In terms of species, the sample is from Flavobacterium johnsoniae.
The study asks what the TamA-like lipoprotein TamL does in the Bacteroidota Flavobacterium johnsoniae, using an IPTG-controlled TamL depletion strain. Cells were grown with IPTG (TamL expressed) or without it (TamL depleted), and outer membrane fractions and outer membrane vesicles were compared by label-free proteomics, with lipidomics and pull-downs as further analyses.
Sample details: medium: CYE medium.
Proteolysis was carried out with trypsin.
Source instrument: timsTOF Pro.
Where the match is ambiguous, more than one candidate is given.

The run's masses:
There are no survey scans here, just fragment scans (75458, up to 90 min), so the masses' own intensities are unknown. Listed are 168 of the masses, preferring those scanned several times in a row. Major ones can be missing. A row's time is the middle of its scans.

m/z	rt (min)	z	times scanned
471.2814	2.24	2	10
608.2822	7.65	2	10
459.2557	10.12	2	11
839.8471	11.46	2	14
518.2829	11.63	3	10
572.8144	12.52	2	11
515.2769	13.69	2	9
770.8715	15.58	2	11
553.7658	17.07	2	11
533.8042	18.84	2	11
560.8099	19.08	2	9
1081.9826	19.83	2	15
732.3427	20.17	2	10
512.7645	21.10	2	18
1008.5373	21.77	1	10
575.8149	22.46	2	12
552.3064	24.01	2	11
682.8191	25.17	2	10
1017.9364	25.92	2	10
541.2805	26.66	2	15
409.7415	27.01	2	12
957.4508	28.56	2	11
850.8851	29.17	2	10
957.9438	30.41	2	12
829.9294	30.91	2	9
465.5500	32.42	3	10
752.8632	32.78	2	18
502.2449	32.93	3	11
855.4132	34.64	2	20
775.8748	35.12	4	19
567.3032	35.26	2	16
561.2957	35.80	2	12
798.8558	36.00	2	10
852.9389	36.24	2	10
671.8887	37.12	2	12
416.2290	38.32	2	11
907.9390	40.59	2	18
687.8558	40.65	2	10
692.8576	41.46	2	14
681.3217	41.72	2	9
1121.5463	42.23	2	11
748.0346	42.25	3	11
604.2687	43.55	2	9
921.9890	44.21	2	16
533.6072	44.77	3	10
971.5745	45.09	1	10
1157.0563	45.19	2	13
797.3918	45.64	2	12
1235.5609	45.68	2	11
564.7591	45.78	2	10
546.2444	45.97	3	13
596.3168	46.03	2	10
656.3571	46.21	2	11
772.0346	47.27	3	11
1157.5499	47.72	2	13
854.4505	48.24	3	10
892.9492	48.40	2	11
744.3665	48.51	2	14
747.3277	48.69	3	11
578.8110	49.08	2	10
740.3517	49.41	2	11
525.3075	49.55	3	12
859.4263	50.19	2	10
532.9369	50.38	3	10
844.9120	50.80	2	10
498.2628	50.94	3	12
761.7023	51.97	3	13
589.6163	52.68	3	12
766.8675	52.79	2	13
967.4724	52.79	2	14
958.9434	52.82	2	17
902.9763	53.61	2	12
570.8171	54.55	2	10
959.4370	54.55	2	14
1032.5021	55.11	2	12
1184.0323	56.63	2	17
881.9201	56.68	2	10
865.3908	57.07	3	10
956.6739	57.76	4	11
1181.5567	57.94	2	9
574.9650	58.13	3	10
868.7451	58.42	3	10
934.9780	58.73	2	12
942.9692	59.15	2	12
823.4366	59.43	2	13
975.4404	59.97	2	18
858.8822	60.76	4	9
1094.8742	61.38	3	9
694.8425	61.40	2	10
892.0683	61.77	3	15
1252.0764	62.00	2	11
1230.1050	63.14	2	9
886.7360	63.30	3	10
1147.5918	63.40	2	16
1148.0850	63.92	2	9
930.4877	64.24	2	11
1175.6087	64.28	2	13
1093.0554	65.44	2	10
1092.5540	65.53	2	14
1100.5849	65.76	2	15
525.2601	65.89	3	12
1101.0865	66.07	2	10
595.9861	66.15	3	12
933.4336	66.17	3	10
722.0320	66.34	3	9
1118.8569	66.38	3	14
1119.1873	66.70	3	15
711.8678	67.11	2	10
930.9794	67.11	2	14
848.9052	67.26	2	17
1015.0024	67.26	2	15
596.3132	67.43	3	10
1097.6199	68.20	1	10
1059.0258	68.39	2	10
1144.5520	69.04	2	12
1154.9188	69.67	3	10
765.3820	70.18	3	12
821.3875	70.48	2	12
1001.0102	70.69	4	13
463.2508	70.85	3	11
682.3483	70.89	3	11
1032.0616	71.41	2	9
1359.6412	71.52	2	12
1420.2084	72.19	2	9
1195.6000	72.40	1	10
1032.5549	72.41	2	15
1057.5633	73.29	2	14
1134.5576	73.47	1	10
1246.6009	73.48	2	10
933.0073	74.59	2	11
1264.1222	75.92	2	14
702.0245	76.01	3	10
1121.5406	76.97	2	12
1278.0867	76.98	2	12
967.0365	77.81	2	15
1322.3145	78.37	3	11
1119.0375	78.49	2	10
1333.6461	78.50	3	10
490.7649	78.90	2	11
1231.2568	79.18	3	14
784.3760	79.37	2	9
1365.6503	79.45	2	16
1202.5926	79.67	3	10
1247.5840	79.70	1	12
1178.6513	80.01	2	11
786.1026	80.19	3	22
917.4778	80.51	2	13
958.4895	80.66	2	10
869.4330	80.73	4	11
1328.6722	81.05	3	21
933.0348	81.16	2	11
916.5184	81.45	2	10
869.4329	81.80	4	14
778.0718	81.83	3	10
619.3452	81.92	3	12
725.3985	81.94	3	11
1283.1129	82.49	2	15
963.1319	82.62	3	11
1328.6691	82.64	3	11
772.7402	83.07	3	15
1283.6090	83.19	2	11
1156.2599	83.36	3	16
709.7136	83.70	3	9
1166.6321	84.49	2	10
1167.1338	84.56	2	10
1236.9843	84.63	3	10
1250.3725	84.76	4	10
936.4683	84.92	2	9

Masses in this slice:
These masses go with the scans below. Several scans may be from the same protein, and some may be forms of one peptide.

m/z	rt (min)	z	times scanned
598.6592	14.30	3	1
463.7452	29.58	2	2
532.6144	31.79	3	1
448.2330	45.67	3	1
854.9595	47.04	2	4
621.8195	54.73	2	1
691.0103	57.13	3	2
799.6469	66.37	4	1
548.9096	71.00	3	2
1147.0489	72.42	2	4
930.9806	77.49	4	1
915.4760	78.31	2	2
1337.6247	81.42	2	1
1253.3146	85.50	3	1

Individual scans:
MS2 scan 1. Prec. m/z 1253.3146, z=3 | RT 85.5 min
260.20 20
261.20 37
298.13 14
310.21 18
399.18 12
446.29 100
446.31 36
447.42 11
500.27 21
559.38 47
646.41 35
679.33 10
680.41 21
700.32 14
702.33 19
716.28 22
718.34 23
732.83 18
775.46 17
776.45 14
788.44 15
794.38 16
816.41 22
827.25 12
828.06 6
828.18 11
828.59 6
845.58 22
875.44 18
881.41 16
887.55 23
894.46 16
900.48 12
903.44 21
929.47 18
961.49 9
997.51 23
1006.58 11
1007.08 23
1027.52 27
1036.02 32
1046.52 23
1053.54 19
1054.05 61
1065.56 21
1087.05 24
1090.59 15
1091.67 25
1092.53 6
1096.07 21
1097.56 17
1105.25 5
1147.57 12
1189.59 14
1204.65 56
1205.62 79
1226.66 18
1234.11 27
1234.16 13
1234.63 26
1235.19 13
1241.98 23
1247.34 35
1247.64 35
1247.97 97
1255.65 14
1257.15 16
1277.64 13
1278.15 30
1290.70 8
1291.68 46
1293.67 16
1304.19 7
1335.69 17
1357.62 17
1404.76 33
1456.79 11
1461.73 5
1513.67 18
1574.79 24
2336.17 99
First choice: GVGSTAGSTPLYVVDGILTSDISYLSNSDIESISVLK
ID confidence: probable
Fragment matches:
| m/z | ion |
|---|---|
| 260.20 | y2 |
| 446.29 | y4 |
| 559.38 | y5 |
| 646.41 | y6 |
| 700.32 | b9-H2O |
| 718.34 | b9 |
| 775.46 | y7 |
| 1027.52 | y19-NH3++ |
| 1036.02 | y19++ |
| 1090.59 | y10 |
| 1204.65 | y11 |
| 1247.64 | parent-NH3+++ |
| 1291.68 | y12 |
| 1404.76 | y13 |
| 1461.73 | b16 |
| 1574.79 | b17 |
| 2336.17 | b24-H2O |

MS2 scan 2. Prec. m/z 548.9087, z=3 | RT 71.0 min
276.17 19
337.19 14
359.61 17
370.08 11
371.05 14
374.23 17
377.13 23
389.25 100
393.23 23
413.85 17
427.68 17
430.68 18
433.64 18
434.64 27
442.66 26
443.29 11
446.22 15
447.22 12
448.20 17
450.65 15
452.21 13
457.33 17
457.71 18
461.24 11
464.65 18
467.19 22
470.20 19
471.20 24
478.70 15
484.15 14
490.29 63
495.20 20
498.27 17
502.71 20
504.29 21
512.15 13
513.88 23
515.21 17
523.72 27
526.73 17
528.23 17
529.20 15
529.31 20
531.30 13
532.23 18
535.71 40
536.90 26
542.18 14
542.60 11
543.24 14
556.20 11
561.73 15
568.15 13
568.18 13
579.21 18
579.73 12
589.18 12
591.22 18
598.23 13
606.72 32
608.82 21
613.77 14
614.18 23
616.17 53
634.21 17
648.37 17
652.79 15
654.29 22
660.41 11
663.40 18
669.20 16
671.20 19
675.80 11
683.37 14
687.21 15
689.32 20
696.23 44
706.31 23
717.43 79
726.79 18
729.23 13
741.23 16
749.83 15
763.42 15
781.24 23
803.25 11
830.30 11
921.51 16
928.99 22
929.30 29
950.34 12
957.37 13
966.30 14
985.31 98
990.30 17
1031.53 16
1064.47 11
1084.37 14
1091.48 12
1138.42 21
First choice: no reliable match

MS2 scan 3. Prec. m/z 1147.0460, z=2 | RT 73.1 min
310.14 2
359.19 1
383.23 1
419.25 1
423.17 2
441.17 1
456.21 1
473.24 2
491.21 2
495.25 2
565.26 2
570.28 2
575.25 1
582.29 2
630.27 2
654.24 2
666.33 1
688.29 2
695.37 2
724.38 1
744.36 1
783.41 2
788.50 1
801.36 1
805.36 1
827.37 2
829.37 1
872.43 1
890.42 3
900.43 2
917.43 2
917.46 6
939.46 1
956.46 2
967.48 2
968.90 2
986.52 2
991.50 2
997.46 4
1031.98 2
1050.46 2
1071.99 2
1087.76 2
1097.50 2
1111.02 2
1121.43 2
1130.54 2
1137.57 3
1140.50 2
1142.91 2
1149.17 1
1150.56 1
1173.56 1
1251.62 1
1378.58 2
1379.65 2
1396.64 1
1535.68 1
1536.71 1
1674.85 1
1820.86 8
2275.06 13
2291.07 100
First choice: TSIGNPNPDFTYGFSISANYK
ID confidence: probable
Fragment matches:
| m/z | ion |
|---|---|
| 359.19 | b4 |
| 456.21 | b5-NH3 |
| 473.24 | b5 |
| 495.25 | y4 |
| 565.26 | y5-NH3 |
| 570.28 | b6 |
| 582.29 | y5 |
| 666.33 | b7-H2O |
| 695.37 | y6 |
| 805.36 | y14++ |
| 1379.65 | y12-H2O |
| 1820.86 | y16 |

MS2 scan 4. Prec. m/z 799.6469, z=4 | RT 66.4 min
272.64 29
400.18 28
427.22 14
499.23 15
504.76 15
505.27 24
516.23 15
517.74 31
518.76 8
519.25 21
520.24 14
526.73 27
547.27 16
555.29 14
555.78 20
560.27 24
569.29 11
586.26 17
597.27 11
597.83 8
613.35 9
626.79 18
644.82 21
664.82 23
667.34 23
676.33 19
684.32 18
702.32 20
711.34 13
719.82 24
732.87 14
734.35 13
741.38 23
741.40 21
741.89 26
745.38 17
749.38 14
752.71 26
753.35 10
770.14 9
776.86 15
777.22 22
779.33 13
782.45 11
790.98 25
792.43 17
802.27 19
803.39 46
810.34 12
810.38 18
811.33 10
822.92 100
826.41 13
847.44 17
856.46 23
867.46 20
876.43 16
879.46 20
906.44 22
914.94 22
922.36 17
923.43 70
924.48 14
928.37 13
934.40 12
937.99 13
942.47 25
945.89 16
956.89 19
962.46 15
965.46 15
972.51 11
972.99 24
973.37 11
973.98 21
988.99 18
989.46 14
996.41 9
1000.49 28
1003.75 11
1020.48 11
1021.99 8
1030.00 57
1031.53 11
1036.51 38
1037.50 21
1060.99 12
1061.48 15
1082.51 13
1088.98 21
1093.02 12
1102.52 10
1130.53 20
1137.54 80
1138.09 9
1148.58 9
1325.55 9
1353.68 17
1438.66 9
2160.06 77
First choice: ISIDHADGNLTDADIYLQDNQTGITHNLK
ID confidence: probable
Fragment matches:
| m/z | ion |
|---|---|
| 400.18 | internal-DGNL |
| 505.27 | internal-DIYL |
| 518.76 | b10++ |
| 520.24 | internal-YLQD |
| 560.27 | b11-H2O++ |
| 569.29 | b11++ |
| 626.79 | b12++ |
| 676.33 | y12-NH3++ |
| 719.82 | b14++ |
| 732.87 | y13-NH3++ |
| 734.35 | b7-H2O |
| 741.38 | y13++ |
| 782.45 | y7 |
| 822.92 | y14++ |
| 879.46 | y15++ |
| 923.43 | b9 |
| 972.51 | y17++ |
| 1030.00 | y18++ |
| 1036.51 | b10 |
| 1093.02 | b20++ |
| 1137.54 | b11 |
| 1438.66 | b14 |
| 2160.06 | y19 |

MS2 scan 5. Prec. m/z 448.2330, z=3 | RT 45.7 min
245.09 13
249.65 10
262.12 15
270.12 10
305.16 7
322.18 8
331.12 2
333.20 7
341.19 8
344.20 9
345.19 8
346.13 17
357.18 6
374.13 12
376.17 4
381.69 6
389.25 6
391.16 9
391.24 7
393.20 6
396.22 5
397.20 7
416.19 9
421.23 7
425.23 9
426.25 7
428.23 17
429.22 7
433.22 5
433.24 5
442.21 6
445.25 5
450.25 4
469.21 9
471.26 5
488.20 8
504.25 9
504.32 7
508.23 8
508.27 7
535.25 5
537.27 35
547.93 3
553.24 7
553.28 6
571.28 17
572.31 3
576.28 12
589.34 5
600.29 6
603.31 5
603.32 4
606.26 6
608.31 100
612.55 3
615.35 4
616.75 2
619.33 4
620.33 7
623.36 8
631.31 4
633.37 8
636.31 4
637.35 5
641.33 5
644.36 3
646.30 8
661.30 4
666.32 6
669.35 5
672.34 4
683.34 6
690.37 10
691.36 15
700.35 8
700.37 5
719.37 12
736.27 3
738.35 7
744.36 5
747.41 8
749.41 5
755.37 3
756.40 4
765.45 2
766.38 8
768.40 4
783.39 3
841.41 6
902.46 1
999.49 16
First choice: QSKPFFASQFR
ID confidence: confident
Fragment matches:
| m/z | ion |
|---|---|
| 305.16 | y2-NH3 |
| 322.18 | y2 |
| 433.22 | y3-NH3 |
| 450.25 | y3 |
| 537.27 | y4 |
| 571.28 | b5-NH3 |
| 576.28 | b10-NH3++ |
| 608.31 | y5 |
| 738.35 | y6-NH3 |
| 755.37 | y6 |
| 902.46 | y7 |
| 999.49 | y8 |

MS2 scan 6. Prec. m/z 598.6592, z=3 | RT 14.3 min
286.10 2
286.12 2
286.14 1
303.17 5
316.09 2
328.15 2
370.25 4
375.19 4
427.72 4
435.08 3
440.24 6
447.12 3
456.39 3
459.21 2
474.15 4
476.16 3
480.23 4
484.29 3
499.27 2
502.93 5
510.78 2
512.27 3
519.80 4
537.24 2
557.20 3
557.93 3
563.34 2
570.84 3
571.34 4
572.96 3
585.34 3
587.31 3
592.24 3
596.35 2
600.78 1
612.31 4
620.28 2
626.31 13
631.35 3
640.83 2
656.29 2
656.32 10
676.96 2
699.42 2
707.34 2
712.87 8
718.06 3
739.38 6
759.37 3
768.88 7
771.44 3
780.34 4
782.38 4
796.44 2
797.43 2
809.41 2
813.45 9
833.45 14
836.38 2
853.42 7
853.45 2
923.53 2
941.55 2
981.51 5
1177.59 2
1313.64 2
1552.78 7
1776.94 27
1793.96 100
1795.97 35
First choice: KIQINTDKNIEGHQR
ID confidence: confident
Fragment matches:
| m/z | ion |
|---|---|
| 303.17 | y2 |
| 370.25 | b3 |
| 440.24 | y3 |
| 480.23 | y4-NH3 |
| 626.31 | y5 |
| 656.32 | y11++ |
| 712.87 | y12++ |
| 739.38 | y6 |
| 813.45 | b7 |
| 833.45 | y14++ |
| 853.42 | y7 |
| 923.53 | b8-H2O |
| 941.55 | b8 |
| 981.51 | y8 |
| 1552.78 | y13 |
| 1793.96 | parent |

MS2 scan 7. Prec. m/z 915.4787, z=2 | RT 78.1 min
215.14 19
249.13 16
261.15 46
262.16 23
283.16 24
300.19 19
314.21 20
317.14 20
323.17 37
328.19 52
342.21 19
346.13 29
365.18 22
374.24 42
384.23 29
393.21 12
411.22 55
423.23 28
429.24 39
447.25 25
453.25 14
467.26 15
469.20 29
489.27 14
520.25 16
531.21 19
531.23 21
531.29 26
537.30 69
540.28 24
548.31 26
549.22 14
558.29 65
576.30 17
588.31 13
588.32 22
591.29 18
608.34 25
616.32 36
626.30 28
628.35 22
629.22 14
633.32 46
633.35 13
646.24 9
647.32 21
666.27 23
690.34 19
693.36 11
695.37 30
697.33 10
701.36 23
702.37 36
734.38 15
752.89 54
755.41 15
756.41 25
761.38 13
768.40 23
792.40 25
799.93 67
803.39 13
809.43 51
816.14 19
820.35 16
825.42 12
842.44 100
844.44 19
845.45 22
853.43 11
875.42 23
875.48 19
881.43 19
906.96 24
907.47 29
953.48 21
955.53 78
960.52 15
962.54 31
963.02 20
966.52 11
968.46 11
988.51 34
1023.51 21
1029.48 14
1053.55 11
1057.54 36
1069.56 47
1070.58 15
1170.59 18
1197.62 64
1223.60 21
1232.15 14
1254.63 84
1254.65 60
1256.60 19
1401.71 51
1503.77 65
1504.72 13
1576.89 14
First choice: DVLTFGQNLSFAYINK
ID confidence: confident
Fragment matches:
| m/z | ion |
|---|---|
| 215.14 | internal-LT |
| 261.15 | y2 |
| 300.19 | a3 |
| 314.21 | internal-VLT |
| 328.19 | b3 |
| 374.24 | y3 |
| 411.22 | b4-H2O |
| 429.24 | b4 |
| 469.20 | internal-SFAY |
| 537.30 | y4 |
| 548.31 | a5 |
| 558.29 | b5-H2O |
| 576.30 | b5 |
| 608.34 | y5 |
| 633.32 | b6 |
| 701.36 | y12++ |
| 755.41 | y6 |
| 761.38 | b7 |
| 799.93 | y14-NH3++ |
| 825.42 | y7-NH3 |
| 842.44 | y7 |
| 875.42 | b8 |
| 906.96 | parent-NH3++ |
| 907.47 | parent-NH3++ 13C |
| 955.53 | y8 |
| 960.52 | a9 |
| 988.51 | b9 |
| 1057.54 | b10-H2O |
| 1069.56 | y9 |
| 1197.62 | y10 |
| 1254.65 | y11 |
| 1401.71 | y12 |

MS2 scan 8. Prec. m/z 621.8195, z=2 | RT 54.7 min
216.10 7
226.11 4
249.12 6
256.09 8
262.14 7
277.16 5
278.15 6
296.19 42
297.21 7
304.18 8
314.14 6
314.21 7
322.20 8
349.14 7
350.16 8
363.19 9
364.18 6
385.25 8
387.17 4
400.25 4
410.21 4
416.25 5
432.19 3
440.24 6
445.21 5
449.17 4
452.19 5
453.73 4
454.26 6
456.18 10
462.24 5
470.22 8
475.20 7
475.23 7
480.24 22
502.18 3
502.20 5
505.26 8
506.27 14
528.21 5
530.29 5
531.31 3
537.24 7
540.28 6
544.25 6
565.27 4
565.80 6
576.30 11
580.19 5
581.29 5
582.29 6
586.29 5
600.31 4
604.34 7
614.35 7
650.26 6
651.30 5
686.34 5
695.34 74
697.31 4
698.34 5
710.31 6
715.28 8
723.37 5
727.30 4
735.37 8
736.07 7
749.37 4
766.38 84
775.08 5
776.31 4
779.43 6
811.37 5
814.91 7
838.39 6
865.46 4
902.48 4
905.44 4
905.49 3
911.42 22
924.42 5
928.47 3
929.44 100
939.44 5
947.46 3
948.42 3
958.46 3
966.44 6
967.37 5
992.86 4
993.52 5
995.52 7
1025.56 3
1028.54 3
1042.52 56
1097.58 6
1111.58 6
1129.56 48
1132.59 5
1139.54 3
First choice: LSIYANTAFDK
ID confidence: confident
Fragment matches:
| m/z | ion |
|---|---|
| 216.10 | internal-NT |
| 262.14 | y2 |
| 277.16 | internal-IY |
| 296.19 | b3-H2O |
| 314.21 | b3 |
| 462.24 | y4-H2O |
| 480.24 | y4 |
| 530.29 | b5-H2O |
| 565.27 | y10++ |
| 581.29 | y5 |
| 695.34 | y6 |
| 766.38 | y7 |
| 911.42 | y8-H2O |
| 929.44 | y8 |
| 1042.52 | y9 |
| 1129.56 | y10 |

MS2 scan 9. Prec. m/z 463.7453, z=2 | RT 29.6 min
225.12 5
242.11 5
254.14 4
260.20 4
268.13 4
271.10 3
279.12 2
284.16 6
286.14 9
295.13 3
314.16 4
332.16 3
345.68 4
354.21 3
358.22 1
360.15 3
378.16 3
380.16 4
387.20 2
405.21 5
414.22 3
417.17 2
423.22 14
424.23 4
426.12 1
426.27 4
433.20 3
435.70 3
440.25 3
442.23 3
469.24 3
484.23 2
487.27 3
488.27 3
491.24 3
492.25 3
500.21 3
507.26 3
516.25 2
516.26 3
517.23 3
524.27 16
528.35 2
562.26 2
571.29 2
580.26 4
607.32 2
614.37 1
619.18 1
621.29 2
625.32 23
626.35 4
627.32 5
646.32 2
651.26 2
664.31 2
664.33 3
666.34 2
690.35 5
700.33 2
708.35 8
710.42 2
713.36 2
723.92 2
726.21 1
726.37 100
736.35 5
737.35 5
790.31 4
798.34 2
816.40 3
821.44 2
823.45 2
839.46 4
First choice: SLTTTFEK
ID confidence: confident
Fragment matches:
| m/z | ion |
|---|---|
| 284.16 | b3-H2O |
| 360.15 | internal-TFE-H2O |
| 378.16 | internal-TFE |
| 405.21 | y3-H2O |
| 423.22 | y3 |
| 524.27 | y4 |
| 607.32 | y5-H2O |
| 625.32 | y5 |
| 708.35 | y6-H2O |
| 726.37 | y6 |
| 821.44 | y7-H2O |
| 839.46 | y7 |

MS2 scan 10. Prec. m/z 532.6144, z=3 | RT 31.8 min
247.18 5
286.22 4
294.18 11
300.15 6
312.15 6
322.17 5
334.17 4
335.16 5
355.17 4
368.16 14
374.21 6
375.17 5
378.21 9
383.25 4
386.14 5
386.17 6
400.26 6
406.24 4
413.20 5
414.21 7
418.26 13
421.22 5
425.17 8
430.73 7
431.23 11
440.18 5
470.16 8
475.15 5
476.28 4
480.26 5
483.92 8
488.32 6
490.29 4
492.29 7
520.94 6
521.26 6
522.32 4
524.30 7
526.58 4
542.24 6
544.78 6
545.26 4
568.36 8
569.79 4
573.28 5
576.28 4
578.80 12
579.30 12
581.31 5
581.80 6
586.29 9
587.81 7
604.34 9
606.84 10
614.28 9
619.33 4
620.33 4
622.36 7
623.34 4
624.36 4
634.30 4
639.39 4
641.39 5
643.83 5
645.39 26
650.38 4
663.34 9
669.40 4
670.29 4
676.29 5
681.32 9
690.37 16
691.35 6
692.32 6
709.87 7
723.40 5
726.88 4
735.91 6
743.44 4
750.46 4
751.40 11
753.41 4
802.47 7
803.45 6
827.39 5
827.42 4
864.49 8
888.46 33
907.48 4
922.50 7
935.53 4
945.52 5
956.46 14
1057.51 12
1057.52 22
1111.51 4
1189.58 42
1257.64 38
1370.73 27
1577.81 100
First choice: QPITVTEHAETLEK
ID confidence: confident
Fragment matches:
| m/z | ion |
|---|---|
| 322.17 | b3-NH3 |
| 368.16 | internal-TEH |
| 414.21 | y7++ |
| 480.26 | b9-H2O++ |
| 490.29 | y4 |
| 544.78 | b10-H2O++ |
| 545.26 | b10-NH3++ |
| 569.79 | y10-H2O++ |
| 578.80 | y10++ |
| 579.30 | y10++ 13C |
| 619.33 | y5 |
| 622.36 | b6-H2O |
| 623.34 | b6-NH3 |
| 690.37 | y6 |
| 751.40 | b7-H2O |
| 827.42 | y7 |
| 888.46 | b8-H2O |
| 956.46 | y8 |
| 1057.52 | y9 |
| 1189.58 | b11-H2O |
| 1257.64 | y11 |
| 1370.73 | y12 |

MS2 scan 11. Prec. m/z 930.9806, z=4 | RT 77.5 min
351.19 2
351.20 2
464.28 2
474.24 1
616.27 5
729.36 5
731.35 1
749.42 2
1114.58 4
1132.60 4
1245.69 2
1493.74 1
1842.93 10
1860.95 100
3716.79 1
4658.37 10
First choice: LYKDVLTFGQNLSFAYINKNGIGVGNQYNNSLR
ID confidence: possible
Fragment matches:
| m/z | ion |
|---|---|
| 1842.93 | b16-H2O |
| 1860.95 | b16 |

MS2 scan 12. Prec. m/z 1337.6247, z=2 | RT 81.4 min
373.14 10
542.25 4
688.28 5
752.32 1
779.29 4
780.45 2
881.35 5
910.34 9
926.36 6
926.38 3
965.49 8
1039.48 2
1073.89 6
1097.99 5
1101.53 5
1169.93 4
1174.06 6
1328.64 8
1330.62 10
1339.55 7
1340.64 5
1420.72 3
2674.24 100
First choice: ENEWGYFPSVSGGWIVSNEEFLK
ID confidence: possible
Fragment matches:
| m/z | ion |
|---|---|
| 373.14 | b3 |
| 779.29 | b6 |
| 926.36 | b7 |
| 965.49 | y8 |
| 1328.64 | parent-H2O++ |
| 2674.24 | parent |

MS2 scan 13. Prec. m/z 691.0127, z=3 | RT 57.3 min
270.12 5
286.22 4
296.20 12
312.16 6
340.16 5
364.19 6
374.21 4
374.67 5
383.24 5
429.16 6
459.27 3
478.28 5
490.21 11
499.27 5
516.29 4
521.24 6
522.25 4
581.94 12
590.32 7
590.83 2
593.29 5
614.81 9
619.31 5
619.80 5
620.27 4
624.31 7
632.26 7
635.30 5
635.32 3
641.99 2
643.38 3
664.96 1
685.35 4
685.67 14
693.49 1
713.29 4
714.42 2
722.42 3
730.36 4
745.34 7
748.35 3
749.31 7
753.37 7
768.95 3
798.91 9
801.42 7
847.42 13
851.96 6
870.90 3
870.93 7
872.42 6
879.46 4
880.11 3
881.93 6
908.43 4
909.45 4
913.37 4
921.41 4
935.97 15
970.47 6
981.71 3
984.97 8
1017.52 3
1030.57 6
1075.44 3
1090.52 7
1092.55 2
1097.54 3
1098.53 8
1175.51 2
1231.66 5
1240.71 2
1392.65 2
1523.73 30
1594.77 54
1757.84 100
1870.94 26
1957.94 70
Compared with scan 8, this peptide measures about 828.39 Da heavier. Shifted by that mass: that scan's y2 to 1090.52 (y9 here), y6 to 1523.73 (y13 here), y7 to 1594.77 (y14 here), y8 to 1757.84 (y15 here), y9 to 1870.94 (y16 here).
First choice: LSIYANTAFDKVNQNMNK
ID confidence: confident
Fragment matches:
| m/z | ion |
|---|---|
| 286.22 | a3 |
| 296.20 | b3-H2O |
| 364.19 | internal-SIY |
| 374.67 | y6++ |
| 459.27 | b4-H2O |
| 619.31 | y10++ |
| 624.31 | y16+++ |
| 685.35 | parent-NH3+++ |
| 748.35 | y6 |
| 753.37 | y13-H2O++ |
| 847.42 | y7 |
| 870.90 | y15-NH3++ |
| 935.97 | y16++ |
| 970.47 | y17-H2O++ |
| 1090.52 | y9 |
| 1392.65 | y12-NH3 |
| 1523.73 | y13 |
| 1594.77 | y14 |
| 1757.84 | y15 |
| 1870.94 | y16 |
| 1957.94 | y17 |

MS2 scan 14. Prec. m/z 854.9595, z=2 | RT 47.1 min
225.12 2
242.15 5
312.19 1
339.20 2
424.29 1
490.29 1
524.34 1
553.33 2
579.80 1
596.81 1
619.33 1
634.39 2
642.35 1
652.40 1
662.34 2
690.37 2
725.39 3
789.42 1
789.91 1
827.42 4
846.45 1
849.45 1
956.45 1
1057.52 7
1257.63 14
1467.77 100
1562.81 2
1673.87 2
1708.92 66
Relative to scan 10, the neutral mass is about 113.08 Da heavier. Shared peaks include scan 10's y4, y5, y6, y7, y8, y9 and y11.
First choice: LQPITVTEHAETLEK
ID confidence: confident
Fragment matches:
| m/z | ion |
|---|---|
| 225.12 | b2-NH3 |
| 242.15 | b2 |
| 312.19 | internal-PIT |
| 339.20 | b3 |
| 490.29 | y4 |
| 553.33 | b5 |
| 619.33 | y5 |
| 634.39 | b6-H2O |
| 652.40 | b6 |
| 690.37 | y6 |
| 725.39 | y13-H2O++ |
| 789.42 | y14-H2O++ |
| 789.91 | y14-NH3++ |
| 827.42 | y7 |
| 846.45 | parent-NH3++ |
| 956.45 | y8 |
| 1057.52 | y9 |
| 1257.63 | y11 |
| 1467.77 | y13 |
| 1562.81 | b14 |
| 1708.92 | parent |

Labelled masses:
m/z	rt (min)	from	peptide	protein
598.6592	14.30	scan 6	KIQINTDKNIEGHQR	Ribosomal subunit interface protein (A0A1M5GXE8)
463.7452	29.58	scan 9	SLTTTFEK	Ribosomal subunit interface protein (A0A1M5GXE8)
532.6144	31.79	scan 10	QPITVTEHAETLEK	Ribosomal subunit interface protein (A0A1M5GXE8)
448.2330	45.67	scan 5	QSKPFFASQFR	SusC-like TonB-dependent receptor (A5FLW0)
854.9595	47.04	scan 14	LQPITVTEHAETLEK	Ribosomal subunit interface protein (A0A1M5GXE8)
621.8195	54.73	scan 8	LSIYANTAFDK	SusC-like TonB-dependent receptor (A5FLW0)
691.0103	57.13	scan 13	LSIYANTAFDKVNQNMNK	SusC-like TonB-dependent receptor (A5FLW0)
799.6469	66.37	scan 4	ISIDHADGNLTDADIYLQDNQTGITHNLK	T9SS C-terminal target domain-containing protein (A5FD96)
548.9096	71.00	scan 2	unknown	-
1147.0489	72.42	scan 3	TSIGNPNPDFTYGFSISANYK	SusC-like TonB-dependent receptor (A5FLW0)
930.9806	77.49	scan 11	LYKDVLTFGQNLSFAYINKNGIGVGNQYNNSLR (uncertain)	SusC-like TonB-dependent receptor (A5FLW0), if the peptide is right
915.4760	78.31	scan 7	DVLTFGQNLSFAYINK	SusC-like TonB-dependent receptor (A5FLW0)
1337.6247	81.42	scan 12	ENEWGYFPSVSGGWIVSNEEFLK (uncertain)	SusC-like TonB-dependent receptor (A5FLW0), if the peptide is right
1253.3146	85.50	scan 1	GVGSTAGSTPLYVVDGILTSDISYLSNSDIESISVLK	SusC-like TonB-dependent receptor (A5FLW0)

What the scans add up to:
- Scans 1, 3, 5, 7, 8 and 13: 6 peptides of SusC-like TonB-dependent receptor (Fjoh_0782, A5FLW0). These scans cover residues 179-215, 365-380, 484-501, 871-891 and 978-988 of its 1043 residues. Scans 11 and 12 may belong here too.
- Scans 6, 9, 10 and 14: 4 peptides of Ribosomal subunit interface protein (SAMN05444388_101605, A0A1M5GXE8). These scans cover residues 2-16, 67-81 and 93-100 of its 104 residues.